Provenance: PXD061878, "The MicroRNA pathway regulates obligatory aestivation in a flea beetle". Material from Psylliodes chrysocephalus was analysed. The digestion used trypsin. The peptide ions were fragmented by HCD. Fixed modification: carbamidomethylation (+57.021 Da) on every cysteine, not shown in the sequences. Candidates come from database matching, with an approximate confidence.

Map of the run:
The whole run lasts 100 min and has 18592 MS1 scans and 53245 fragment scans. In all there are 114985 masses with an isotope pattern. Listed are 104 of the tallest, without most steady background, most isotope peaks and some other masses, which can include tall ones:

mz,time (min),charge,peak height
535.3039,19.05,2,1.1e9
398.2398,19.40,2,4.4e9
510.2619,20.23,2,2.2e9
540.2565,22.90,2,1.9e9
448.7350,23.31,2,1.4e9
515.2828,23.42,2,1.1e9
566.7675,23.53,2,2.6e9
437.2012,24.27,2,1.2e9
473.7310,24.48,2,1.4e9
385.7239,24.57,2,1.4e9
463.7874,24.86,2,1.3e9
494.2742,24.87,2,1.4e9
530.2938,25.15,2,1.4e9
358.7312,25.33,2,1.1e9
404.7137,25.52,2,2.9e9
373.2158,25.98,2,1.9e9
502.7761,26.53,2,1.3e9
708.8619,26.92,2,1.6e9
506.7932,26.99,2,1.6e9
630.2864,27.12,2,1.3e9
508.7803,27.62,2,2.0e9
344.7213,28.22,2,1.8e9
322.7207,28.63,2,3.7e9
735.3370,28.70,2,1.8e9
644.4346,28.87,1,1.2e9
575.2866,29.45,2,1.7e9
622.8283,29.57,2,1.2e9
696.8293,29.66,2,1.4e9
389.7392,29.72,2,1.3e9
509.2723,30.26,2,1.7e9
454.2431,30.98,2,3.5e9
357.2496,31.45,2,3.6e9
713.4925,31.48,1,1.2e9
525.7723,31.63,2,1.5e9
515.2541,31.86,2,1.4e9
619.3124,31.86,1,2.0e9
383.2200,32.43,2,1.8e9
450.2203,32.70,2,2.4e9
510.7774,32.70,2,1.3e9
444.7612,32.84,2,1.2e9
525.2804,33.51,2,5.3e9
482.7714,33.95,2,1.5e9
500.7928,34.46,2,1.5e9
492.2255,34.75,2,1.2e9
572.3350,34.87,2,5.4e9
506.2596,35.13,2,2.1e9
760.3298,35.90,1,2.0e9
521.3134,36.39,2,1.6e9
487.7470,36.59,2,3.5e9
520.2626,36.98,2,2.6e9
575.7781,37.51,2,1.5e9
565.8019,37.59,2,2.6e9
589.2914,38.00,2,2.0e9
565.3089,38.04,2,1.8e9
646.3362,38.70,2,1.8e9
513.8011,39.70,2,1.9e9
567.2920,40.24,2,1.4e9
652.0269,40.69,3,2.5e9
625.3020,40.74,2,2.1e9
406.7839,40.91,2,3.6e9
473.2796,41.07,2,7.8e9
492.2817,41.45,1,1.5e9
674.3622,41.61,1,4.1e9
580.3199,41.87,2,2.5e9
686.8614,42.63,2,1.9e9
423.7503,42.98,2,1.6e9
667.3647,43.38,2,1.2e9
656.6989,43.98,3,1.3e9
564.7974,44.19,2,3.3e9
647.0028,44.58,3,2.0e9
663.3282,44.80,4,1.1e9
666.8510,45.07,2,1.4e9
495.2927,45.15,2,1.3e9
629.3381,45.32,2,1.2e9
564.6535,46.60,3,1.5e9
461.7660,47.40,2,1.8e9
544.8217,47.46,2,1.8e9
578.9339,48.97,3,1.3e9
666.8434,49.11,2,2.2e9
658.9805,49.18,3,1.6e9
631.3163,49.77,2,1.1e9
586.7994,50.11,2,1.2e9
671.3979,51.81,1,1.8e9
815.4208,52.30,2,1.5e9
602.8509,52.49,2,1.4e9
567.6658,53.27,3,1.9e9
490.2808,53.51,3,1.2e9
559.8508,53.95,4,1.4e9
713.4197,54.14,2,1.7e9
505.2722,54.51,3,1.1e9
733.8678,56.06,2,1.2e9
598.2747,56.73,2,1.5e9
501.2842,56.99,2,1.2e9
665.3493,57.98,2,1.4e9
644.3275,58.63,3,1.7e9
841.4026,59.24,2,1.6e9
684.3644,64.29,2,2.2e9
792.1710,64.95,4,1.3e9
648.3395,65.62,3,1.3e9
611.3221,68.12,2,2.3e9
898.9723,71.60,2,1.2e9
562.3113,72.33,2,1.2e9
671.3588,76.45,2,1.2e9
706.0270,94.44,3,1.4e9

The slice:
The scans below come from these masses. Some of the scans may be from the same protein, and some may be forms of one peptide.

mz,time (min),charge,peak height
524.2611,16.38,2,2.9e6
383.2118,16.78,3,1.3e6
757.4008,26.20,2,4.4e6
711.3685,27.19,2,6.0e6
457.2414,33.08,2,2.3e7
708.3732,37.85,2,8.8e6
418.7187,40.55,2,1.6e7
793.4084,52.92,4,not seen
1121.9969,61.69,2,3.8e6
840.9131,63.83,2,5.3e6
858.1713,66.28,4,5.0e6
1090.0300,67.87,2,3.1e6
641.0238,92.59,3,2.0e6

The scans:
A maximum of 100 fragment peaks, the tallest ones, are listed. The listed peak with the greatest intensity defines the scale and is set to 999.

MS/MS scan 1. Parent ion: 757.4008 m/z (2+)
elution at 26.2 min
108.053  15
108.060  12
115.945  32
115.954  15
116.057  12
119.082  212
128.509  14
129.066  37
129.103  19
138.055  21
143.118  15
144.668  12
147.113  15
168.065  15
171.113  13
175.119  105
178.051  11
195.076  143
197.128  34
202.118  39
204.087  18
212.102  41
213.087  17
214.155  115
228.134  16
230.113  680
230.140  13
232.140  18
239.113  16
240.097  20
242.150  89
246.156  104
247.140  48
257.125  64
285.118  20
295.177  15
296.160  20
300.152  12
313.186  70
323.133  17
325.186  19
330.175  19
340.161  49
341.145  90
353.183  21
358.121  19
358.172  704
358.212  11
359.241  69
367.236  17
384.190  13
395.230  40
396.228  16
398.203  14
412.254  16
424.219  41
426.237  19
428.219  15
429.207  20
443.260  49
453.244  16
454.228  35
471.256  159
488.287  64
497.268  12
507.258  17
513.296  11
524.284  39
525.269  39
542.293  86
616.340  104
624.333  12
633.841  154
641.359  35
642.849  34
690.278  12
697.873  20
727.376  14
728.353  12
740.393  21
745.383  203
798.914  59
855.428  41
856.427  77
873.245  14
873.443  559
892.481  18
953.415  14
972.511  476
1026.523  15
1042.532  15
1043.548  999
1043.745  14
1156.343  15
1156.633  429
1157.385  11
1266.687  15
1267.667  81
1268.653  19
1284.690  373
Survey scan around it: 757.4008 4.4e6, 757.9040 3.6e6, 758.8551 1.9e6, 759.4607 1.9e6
Peak labels: internal-AV-CO 143.118, internal-AV 171.113, y1 175.119, a2 202.118, b2-H2O 212.102, b2-NH3 213.087, internal-QI-CO 214.155, internal-VQ 228.134, b2 230.113, internal-QI 242.150, y2 246.156, internal-QQ 257.125, internal-QIA 313.186, a3 330.175, b3-H2O 340.161, b3-NH3 341.145, b3 358.172, y3 359.241, internal-QIAV 412.254, y7-H2O++ 428.219, a4 443.260, b4-H2O 453.244, b4-NH3 454.228, b4 471.256, y4 488.287, b5-H2O 524.284, b5-NH3 525.269, b5 542.293, y5 616.340, b6-NH3 624.333, y11-H2O++ 633.841, b6 641.359, y11++ 642.849, y12-H2O++ 697.873, y6-H2O 727.376, y6-NH3 728.353, y6 745.383, y7-H2O 855.428, y7 873.443, y8 972.511, b9 1026.523, y9 1043.548, y10 1156.633, y11-H2O 1266.687, y11-NH3 1267.667, b11 1268.653, y11 1284.690
Possible identities:
1. TQQIAVQEQEIAR: secure, 99%
From: Band 7 domain-containing protein (PSYICH_LOCUS507, A0A9P0CGR8)

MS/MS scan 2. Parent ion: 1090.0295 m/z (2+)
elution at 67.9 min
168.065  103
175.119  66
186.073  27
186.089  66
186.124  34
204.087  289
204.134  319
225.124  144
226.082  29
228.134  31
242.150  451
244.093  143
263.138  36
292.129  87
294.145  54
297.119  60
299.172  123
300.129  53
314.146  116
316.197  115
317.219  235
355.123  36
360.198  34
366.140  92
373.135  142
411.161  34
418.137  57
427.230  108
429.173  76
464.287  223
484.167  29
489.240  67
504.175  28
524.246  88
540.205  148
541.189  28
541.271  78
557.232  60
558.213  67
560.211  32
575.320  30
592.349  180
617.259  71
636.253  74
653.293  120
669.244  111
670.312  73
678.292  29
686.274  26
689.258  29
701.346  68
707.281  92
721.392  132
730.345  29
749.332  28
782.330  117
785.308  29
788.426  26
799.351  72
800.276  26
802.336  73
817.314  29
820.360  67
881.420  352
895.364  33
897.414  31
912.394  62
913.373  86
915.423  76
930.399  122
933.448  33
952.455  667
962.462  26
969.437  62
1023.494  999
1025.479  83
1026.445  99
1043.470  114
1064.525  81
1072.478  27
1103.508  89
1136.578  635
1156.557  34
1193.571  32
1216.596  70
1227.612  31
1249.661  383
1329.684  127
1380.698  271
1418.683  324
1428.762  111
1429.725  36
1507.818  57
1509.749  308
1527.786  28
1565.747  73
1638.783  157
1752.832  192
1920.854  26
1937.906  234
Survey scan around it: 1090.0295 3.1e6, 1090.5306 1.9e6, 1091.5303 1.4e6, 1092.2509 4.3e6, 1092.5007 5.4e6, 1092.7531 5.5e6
Peak labels: internal-QG 186.089, y2-H2O 186.124, y2 204.134, b2-NH3 225.124, internal-NE-H2O 226.082, b2 242.150, internal-NE 244.093, b3 299.172, internal-GQN 300.129, internal-QGQ 314.146, y3 317.219, internal-NEE-H2O 355.123, internal-NEE 373.135, internal-CEQ 418.137, b4 427.230, internal-GQNE 429.173, y4 464.287, internal-NEEM 504.175, b5-NH3 524.246, b5 541.271, y5-NH3 575.320, y5 592.349, b6-NH3 653.293, b6 670.312, y6 721.392, b7-NH3 782.330, b7 799.351, y7 881.420, b8-H2O 912.394, b8-NH3 913.373, b8 930.399, y8 952.455, y9 1023.494, b9-H2O 1025.479, b9-NH3 1026.445, y10 1136.578, b10 1156.557, b11 1227.612, y11 1249.661, y12 1380.698, y13 1509.749, y14 1638.783, y15 1752.832, y17 1937.906
Possible identities:
1. IQGQNEEMLLAACEQFLGK: secure, 99%
From: Band 7 domain-containing protein (PSYICH_LOCUS507, A0A9P0CGR8)

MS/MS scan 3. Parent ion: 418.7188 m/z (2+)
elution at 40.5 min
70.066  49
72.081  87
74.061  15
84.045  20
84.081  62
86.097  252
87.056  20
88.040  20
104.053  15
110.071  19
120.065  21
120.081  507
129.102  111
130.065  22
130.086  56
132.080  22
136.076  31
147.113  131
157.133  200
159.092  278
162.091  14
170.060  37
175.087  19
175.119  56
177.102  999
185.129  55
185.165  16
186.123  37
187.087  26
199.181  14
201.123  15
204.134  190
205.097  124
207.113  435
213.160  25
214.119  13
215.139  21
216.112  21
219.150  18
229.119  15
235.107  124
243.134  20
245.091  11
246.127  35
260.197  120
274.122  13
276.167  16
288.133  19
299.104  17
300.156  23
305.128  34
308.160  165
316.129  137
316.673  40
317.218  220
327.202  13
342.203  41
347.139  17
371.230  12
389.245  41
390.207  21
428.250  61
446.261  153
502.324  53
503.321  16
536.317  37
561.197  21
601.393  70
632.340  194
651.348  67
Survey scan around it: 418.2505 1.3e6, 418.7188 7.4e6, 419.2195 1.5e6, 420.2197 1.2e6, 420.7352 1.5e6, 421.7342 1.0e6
Peak labels: Imm-E-H2O 84.045, Imm-K-NH3 84.081, Imm-L/I 86.097, Imm-F 120.081, y1-H2O 129.102, y1-NH3 130.086, y1 147.113, Imm-W 159.092, a2 177.102, y2-H2O 186.123, b2-H2O 187.087, y2 204.134, b2 205.097, internal-EI-CO 215.139, internal-EI 243.134, internal-WE-CO 288.133, internal-EIG 300.156, y5-NH3++ 308.160, internal-WE 316.129, y5++ 316.673, y3 317.218, y6++ 390.207, y4-H2O 428.250, y4 446.261, y5 632.340
Possible identities:
1. GFWEIGK: secure, 99%
From: GH16 domain-containing protein (PSYICH_LOCUS6315, A0A9P0CW18)

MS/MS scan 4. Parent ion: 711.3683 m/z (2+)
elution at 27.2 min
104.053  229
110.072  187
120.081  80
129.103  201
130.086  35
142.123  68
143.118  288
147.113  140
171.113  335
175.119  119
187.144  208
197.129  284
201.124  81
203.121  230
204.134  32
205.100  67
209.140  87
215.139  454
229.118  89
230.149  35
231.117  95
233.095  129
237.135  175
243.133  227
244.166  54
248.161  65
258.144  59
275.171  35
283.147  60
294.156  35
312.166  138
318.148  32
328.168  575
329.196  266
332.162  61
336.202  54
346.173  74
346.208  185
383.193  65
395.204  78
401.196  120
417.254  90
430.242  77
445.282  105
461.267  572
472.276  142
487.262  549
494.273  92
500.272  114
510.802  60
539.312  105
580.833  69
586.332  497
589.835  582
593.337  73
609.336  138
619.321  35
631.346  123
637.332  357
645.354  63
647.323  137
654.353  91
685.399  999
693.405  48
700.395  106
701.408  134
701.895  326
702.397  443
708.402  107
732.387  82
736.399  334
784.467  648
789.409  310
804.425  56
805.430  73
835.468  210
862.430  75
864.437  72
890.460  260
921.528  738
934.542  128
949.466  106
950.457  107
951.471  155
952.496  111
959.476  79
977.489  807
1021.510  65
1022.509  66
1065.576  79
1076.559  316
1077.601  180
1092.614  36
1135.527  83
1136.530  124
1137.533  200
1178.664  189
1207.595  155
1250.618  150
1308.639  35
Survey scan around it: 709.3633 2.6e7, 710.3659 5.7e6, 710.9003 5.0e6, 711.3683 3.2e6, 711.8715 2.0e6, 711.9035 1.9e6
Peak labels: Imm-M 104.053, y1-H2O 129.103, y1-NH3 130.086, y1 147.113, a2 187.144, b2-H2O 197.129, y2-NH3 201.124, b2 215.139, internal-MVS 318.148, b3-H2O 328.168, internal-TMV 332.162, y4 346.208, y9++ 395.204, y5 445.282, y7 631.346, y8 732.387, y9 789.409, y10 890.460, y11-H2O 959.476, y11 977.489, y12 1076.559, y13 1207.595, y14 1308.639
Possible identities:
1. ITMVSTGTGEVGAAK: secure, 99%
From: Band 7 domain-containing protein (PSYICH_LOCUS507, A0A9P0CGR8)

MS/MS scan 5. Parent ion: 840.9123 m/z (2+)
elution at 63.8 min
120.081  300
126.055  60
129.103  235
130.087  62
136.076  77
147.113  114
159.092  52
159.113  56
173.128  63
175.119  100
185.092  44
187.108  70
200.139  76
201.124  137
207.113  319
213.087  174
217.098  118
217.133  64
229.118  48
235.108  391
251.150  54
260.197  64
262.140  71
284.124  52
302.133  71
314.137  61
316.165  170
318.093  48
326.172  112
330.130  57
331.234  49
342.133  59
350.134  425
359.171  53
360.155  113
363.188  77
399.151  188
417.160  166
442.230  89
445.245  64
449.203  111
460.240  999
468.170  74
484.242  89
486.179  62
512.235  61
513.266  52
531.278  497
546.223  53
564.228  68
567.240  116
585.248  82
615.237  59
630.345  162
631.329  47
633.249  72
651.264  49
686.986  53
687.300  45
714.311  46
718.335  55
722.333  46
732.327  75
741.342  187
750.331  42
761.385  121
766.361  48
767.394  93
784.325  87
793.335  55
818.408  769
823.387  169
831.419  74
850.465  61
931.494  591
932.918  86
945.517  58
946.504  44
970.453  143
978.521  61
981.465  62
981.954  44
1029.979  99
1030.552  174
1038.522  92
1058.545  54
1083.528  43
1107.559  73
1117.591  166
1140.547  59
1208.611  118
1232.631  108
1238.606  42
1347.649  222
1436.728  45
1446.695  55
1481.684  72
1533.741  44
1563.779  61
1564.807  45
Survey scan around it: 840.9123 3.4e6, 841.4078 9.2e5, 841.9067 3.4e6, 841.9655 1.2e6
Peak labels: Imm-F 120.081, y1-H2O 129.103, y1-NH3 130.087, y1 147.113, internal-SV-CO 159.113, internal-PS 185.092, internal-SV 187.108, a2 207.113, b2-H2O 217.098, b2 235.108, internal-SVD-H2O 284.124, internal-SVD 302.133, internal-PSE 314.137, b3-H2O 316.165, internal-DDS 318.093, internal-VDD 330.130, y3 363.188, internal-SVDD 417.160, y4-H2O 442.230, b4 449.203, y4 460.240, y5-H2O 513.266, y5 531.278, b5-H2O 546.223, b5 564.228, y6 630.345, b6-H2O 633.249, b6 651.264, a7 722.333, b7-H2O 732.327, b7 750.331, y7 761.385, y8 818.408, y9 931.494, y10 1030.552, y11 1117.591, y12 1232.631, y13 1347.649, y15 1533.741
Possible identities:
1. FSVDDSVIGMVAPSEK: secure, 99%
From: GH16 domain-containing protein (PSYICH_LOCUS6315, A0A9P0CW18)

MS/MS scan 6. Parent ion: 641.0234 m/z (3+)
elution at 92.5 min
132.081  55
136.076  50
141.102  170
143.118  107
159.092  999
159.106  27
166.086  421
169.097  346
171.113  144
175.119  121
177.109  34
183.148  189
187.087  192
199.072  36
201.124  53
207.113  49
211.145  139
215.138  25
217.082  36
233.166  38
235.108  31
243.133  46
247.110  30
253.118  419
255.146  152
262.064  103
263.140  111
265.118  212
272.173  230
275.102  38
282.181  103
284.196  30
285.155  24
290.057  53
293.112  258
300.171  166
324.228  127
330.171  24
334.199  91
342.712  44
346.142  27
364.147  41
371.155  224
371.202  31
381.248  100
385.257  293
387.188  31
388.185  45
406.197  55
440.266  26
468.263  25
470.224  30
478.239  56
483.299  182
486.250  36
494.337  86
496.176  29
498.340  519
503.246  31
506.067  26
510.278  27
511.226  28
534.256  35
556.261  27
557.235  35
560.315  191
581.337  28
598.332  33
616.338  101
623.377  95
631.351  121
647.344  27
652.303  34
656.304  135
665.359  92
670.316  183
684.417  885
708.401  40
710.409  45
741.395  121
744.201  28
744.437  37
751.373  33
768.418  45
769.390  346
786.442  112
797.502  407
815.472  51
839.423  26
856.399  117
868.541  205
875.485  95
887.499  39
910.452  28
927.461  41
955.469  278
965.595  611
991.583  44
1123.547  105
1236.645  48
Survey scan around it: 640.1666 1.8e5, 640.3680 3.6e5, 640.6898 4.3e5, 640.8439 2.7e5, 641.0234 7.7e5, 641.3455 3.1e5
Peak labels: internal-PA-CO 141.102, Imm-W 159.092, internal-PA 169.097, y1 175.119, internal-LP-CO 183.148, internal-LP 211.145, y2-NH3 255.146, y2 272.173, internal-PAI 282.181, internal-WL 300.171, internal-LLP 324.228, y5-NH3++ 334.199, y5++ 342.712, internal-PTGD 371.155, y3 385.257, internal-LWPA 468.263, b5 470.224, y8++ 483.299, internal-WLW 486.250, y4 498.340, internal-PTGDW 557.235, b6 656.304, internal-PTGDWL 670.316, y5 684.417, a7 741.395, b7-H2O 751.373, b7 769.390, y6 797.502, y7 868.541, b8 955.469, y8 965.595, b10 1123.547, b11 1236.645
Possible identities:
1. VPTGDWLWPAIWLLPR via the M+1 peak: secure, 98%
From: GH16 domain-containing protein (PSYICH_LOCUS6315, A0A9P0CW18)

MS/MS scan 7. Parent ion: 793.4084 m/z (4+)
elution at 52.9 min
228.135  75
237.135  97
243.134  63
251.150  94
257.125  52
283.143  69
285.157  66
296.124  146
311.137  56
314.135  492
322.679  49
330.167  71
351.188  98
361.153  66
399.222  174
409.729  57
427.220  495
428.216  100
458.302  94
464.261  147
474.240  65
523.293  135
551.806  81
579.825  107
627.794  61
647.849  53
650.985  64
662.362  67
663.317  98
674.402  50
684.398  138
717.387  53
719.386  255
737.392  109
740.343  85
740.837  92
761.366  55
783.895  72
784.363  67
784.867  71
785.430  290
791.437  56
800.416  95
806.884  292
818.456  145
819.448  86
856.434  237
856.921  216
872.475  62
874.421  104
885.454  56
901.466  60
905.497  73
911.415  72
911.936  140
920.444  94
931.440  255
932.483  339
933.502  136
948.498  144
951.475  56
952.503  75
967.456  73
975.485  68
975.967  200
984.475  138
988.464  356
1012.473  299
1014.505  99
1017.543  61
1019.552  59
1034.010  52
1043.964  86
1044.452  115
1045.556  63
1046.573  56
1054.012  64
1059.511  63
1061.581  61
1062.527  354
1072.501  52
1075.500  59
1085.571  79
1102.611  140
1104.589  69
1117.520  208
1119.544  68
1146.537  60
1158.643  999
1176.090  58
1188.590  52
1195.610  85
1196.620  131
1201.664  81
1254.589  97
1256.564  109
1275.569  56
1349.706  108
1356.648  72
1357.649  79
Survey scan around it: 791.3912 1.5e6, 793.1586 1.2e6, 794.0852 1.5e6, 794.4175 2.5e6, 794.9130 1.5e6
Peak labels: b2 251.150, internal-NIG 285.157, b6-H2O++ 322.679, b7-H2O++ 351.188, b8++ 409.729, b4 464.261, b10++ 523.293, b11++ 551.806, y10++ 627.794, b6 662.362, y5 663.317, b7 719.386, y14++ 806.884, b8 818.456, y15++ 856.434, y7 874.421, b18++ 901.466, y16-NH3++ 911.936, y16++ 920.444, y8 931.440, b9 932.483, y17-H2O++ 975.485, y17-NH3++ 975.967, y17++ 984.475, b20-H2O++ 1017.543, y18++ 1034.010, y19-NH3++ 1054.012, y19++ 1062.527, b11-NH3 1085.571, b11 1102.611, y9 1117.520, y21++ 1176.090, b23++ 1196.620, b12 1201.664, y10 1254.589
Possible identities:
1. HLVNPTGVNIGVQQVGSTLHWGPNPNYNR via the M+2 peak: secure, 99%
From: GH16 domain-containing protein (PSYICH_LOCUS6315, A0A9P0CW18)

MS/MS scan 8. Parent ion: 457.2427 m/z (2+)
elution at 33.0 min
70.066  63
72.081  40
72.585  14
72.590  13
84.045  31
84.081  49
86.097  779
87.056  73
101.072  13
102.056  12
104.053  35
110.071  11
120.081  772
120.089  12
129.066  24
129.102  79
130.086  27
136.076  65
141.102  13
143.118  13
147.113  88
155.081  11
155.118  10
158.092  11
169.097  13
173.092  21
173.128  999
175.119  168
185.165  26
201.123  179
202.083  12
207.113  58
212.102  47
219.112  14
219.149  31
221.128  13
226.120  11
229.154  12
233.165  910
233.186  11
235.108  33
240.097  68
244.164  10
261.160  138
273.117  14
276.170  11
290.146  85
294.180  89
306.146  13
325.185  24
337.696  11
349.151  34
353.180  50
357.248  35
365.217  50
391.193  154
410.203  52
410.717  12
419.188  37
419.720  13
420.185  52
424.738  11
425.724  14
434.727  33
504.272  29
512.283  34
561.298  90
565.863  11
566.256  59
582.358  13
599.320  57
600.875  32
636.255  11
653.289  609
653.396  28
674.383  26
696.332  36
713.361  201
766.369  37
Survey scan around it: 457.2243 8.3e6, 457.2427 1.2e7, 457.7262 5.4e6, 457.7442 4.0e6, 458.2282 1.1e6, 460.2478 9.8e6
Peak labels: Imm-K-NH3 84.081, Imm-L/I 86.097, Imm-N 87.056, Imm-F 120.081, y1-H2O 129.102, y1-NH3 130.086, y1 147.113, a2 173.128, b2 201.123, internal-NS 202.083, internal-SF-CO 207.113, internal-FA 219.112, internal-SF 235.108, y2-H2O 276.170, y2 294.180, internal-SFA 306.146, internal-NSF 349.151, y3 365.217, internal-NSFA 420.185, y4 512.283, y5 599.320, y6-NH3 696.332, y6 713.361
Possible identities:
1. SLNSFAFK: secure, 99%
From: GH16 domain-containing protein (PSYICH_LOCUS6315, A0A9P0CW18)
Probably mixed in: FISFEDR, 2+, precursor 457.22. Ions: y1 175.119, b2 261.160, y2 290.146, y3 419.188, y4 566.256, y5 653.289, y6 766.369

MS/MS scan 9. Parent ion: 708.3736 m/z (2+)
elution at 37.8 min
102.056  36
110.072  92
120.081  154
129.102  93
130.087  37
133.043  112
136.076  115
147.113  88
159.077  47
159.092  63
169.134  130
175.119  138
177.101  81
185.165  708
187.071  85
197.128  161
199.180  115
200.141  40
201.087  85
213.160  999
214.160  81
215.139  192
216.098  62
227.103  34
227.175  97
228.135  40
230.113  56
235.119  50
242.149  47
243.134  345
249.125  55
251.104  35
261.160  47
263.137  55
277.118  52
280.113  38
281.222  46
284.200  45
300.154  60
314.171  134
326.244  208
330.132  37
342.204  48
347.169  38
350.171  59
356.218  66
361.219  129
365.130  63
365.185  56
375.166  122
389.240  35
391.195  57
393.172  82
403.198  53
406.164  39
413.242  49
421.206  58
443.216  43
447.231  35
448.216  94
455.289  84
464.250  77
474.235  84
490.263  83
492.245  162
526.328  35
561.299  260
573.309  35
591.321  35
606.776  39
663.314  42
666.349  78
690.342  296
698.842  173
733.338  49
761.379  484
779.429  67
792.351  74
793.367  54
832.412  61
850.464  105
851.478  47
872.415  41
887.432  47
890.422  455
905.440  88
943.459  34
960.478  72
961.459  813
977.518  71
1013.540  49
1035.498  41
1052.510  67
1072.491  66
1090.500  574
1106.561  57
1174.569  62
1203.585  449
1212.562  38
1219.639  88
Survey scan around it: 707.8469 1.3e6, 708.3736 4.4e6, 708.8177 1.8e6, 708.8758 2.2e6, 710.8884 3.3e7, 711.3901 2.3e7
Peak labels: Imm-E 102.056, y1 175.119, a2 185.165, internal-LL-CO 199.180, internal-EA 201.087, b2 213.160, internal-LE-CO 215.139, internal-LL 227.175, internal-LE 243.134, internal-LEA 314.171, b3 326.244, internal-EAE 330.132, internal-LLE 356.218, y3 361.219, internal-LEAE 443.216, b4 455.289, y4 490.263, b5 526.328, y5 561.299, y6 690.342, y7 761.379, y8-H2O 872.415, y8 890.422, y9 961.459, y10-H2O 1072.491, y10 1090.500, y11 1203.585
Possible identities:
1. VLLEAEAEAESVR: secure, 99%
From: Band 7 domain-containing protein (PSYICH_LOCUS507, A0A9P0CGR8)
Probably mixed in: GETNYAINYLEK, 2+, precursor 707.85. Ions: y1 147.113, b2 187.071, y3 389.240, y5 666.349, y6 779.429, y7 850.464

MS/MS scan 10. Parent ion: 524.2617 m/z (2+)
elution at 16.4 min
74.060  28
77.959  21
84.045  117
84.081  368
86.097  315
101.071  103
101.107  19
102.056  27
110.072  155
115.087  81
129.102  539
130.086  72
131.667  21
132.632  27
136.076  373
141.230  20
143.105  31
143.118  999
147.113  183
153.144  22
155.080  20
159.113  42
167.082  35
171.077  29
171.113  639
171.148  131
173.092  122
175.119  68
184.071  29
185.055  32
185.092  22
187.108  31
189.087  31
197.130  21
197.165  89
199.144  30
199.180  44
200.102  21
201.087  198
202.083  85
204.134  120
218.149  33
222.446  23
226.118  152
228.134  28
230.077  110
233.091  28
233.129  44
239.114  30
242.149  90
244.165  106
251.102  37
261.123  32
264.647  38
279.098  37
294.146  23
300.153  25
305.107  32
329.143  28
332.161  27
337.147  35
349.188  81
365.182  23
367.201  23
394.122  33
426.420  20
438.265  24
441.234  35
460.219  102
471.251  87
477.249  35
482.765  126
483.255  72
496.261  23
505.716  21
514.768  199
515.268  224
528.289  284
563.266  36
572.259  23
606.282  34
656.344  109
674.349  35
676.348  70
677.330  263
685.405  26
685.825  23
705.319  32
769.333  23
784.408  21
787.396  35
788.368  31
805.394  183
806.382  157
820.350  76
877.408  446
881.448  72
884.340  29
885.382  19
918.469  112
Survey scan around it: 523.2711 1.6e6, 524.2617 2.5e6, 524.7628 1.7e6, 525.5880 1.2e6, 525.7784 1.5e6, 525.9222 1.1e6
Peak labels: Imm-E-H2O 84.045, Imm-K-NH3 84.081, Imm-Q 101.071, Imm-K 101.107, Imm-E 102.056, y1-H2O 129.102, y1-NH3 130.086, a2 143.118, y1 147.113, b2 171.113, y2 218.149, b3 242.149, internal-VAE 300.153, internal-AEQ 329.143, y3-NH3 332.161, y3 349.188, y4-NH3 460.219, y4 477.249, y5 606.282, y6 677.330, y7-H2O 788.368, y7 806.382, y8 877.408
Possible identities:
1. AVAEAEQMAK: secure, 99%
From: Band 7 domain-containing protein (PSYICH_LOCUS507, A0A9P0CGR8)

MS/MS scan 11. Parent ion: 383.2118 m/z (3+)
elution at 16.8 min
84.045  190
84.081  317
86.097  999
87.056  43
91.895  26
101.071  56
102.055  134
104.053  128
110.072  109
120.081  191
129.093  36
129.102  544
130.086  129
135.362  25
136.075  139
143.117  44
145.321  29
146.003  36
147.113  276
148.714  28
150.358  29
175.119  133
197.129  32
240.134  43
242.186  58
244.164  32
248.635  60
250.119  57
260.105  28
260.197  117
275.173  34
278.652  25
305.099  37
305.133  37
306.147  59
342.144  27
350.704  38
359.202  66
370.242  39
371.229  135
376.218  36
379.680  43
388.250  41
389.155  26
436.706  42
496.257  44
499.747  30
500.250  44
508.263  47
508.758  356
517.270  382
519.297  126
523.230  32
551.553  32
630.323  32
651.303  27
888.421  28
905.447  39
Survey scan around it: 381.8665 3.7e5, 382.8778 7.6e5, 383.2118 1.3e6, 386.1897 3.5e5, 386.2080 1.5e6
Peak labels: Imm-E-H2O 84.045, Imm-K-NH3 84.081, Imm-L/I 86.097, Imm-Q 101.071, Imm-E 102.055, Imm-M 104.053, y1-H2O 129.102, y1-NH3 130.086, y1 147.113, b2 242.186, internal-QM 260.105, y2 260.197, y3-H2O 370.242, b3 371.229, y8-H2O++ 508.263, y8-NH3++ 508.758, y8++ 517.270, y4 519.297, y5-NH3 630.323, y7-NH3 888.421, y7 905.447
Possible identities:
1. IKEEQMQIK via the M+1 peak: secure, 99%
From: Band 7 domain-containing protein (PSYICH_LOCUS507, A0A9P0CGR8)

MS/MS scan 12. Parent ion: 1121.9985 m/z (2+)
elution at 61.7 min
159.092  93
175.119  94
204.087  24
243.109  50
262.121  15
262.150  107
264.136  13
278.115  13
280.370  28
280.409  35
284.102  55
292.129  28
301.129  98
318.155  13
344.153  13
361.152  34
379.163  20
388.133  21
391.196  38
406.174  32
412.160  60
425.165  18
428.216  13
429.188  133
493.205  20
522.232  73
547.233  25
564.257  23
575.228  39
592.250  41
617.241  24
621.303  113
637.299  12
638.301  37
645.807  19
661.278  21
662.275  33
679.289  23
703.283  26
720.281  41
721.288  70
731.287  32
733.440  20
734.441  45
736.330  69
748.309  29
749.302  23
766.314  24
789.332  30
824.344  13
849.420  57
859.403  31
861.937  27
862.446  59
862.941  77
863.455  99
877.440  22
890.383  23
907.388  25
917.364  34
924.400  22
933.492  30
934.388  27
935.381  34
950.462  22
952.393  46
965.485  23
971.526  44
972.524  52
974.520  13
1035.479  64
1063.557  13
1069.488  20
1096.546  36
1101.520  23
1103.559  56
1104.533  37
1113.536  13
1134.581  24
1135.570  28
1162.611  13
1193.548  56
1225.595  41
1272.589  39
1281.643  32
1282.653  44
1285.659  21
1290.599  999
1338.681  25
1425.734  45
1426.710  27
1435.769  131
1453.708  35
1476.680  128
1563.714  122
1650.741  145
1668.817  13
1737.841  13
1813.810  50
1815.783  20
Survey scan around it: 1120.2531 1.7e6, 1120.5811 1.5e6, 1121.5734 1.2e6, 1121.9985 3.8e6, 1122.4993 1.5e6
Peak labels: Imm-W 159.092, y1 175.119, internal-NQ 243.109, y2 262.150, internal-QY-CO 264.136, b2-NH3 284.102, internal-QY 292.129, b2 301.129, internal-SSW 361.152, internal-QYS 379.163, y3 391.196, internal-NQY 406.174, b3-NH3 412.160, b3 429.188, internal-NQYS 493.205, y4 522.232, a4 564.257, b4-NH3 575.228, b4 592.250, y5 621.303, y12++ 645.807, b5-H2O 661.278, b5 679.289, y6 736.330, b6-H2O 748.309, b6 766.314, y7 849.420, a7 924.400, b7-H2O 934.388, b7 952.393, y9 1035.479, y11 1193.548, y12-H2O 1272.589, y12 1290.599, y13 1476.680, y14 1563.714, y15 1650.741, y16 1813.810
Possible identities:
1. WNQYSSWPASGEIDVMESR via the M+1 peak: secure, 99%
From: GH16 domain-containing protein (PSYICH_LOCUS6315, A0A9P0CW18)

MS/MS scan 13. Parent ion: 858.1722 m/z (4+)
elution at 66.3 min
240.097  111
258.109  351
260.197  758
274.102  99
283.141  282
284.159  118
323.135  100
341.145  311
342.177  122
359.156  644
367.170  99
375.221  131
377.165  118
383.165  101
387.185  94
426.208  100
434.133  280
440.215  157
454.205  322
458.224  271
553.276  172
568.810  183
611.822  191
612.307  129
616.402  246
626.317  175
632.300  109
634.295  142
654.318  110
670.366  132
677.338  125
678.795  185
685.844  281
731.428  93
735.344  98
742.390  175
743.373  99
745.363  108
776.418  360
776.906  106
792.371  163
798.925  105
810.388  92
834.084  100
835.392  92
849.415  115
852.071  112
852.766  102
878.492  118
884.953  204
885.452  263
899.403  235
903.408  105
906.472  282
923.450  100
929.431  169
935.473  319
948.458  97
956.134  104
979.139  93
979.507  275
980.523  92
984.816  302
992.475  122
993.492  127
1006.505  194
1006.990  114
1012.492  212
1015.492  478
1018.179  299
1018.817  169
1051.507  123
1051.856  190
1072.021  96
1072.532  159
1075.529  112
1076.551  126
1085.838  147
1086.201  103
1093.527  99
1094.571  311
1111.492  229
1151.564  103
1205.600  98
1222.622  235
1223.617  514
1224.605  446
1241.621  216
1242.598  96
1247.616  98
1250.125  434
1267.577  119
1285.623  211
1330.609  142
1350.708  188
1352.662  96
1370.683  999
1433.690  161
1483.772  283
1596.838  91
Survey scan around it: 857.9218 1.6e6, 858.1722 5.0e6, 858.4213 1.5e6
Peak labels: b3-H2O 258.109, y2 260.197, internal-TGD 274.102, b4-H2O 359.156, internal-GTHA 367.170, y3 375.221, b4 377.165, internal-SGTH 383.165, internal-TGDL 387.185, internal-CTGD 434.133, b5-H2O 458.224, y10++ 612.307, y5 616.402, b14-H2O++ 634.295, y17+++ 677.338, y11++ 685.844, y6 731.428, y12++ 742.390, y13++ 798.925, y7 878.492, y15++ 884.953, y15++ isotope 885.452, b10 929.431, y16++ 935.473, y27+++ 984.816, y17-H2O++ 1006.505, y17-NH3++ 1006.990, y17++ 1015.492, y29+++ 1051.507, y18++ 1072.021, y9-H2O 1076.551, y9 1094.571, y10-H2O 1205.600, y10 1223.617, y22-NH3++ 1241.621, y22++ 1250.125, b14-H2O 1267.577, b14 1285.623, y11-H2O 1352.662, y11 1370.683, y12 1483.772, y13 1596.838
Possible identities:
1. SSTTVSGTHAPTGTICTGDLIFEDTFDKLDLK via the M+2 peak: secure, 99%
From: GH16 domain-containing protein (PSYICH_LOCUS6315, A0A9P0CW18)

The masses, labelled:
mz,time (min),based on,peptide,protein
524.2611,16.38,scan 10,AVAEAEQMAK,Band 7 domain-containing protein (A0A9P0CGR8)
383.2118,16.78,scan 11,IKEEQMQIK via the M+1 peak,Band 7 domain-containing protein (A0A9P0CGR8)
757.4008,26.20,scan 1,TQQIAVQEQEIAR,Band 7 domain-containing protein (A0A9P0CGR8)
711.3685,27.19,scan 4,ITMVSTGTGEVGAAK,Band 7 domain-containing protein (A0A9P0CGR8)
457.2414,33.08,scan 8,SLNSFAFK,GH16 domain-containing protein (A0A9P0CW18)
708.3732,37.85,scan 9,VLLEAEAEAESVR,Band 7 domain-containing protein (A0A9P0CGR8)
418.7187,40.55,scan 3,GFWEIGK,GH16 domain-containing protein (A0A9P0CW18)
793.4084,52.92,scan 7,HLVNPTGVNIGVQQVGSTLHWGPNPNYNR via the M+2 peak,GH16 domain-containing protein (A0A9P0CW18)
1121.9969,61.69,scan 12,WNQYSSWPASGEIDVMESR via the M+1 peak,GH16 domain-containing protein (A0A9P0CW18)
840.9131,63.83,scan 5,FSVDDSVIGMVAPSEK,GH16 domain-containing protein (A0A9P0CW18)
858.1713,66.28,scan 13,SSTTVSGTHAPTGTICTGDLIFEDTFDKLDLK via the M+2 peak,GH16 domain-containing protein (A0A9P0CW18)
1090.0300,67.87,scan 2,IQGQNEEMLLAACEQFLGK,Band 7 domain-containing protein (A0A9P0CGR8)
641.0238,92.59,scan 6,VPTGDWLWPAIWLLPR via the M+1 peak,GH16 domain-containing protein (A0A9P0CW18)

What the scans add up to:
- Scans 1, 2, 4, 9, 10 and 11: 6 peptides of Band 7 domain-containing protein (PSYICH_LOCUS507, A0A9P0CGR8). These scans cover residues 76-94, 252-260, 265-277, 308-320, 334-343 and 381-395 of its 426 residues.
- Scans 3, 5, 6, 7, 8, 12 and 13: 7 peptides of GH16 domain-containing protein (PSYICH_LOCUS6315, A0A9P0CW18). These scans cover residues 24-55, 148-155, 165-199, 203-231 and 263-285 of its 376 residues.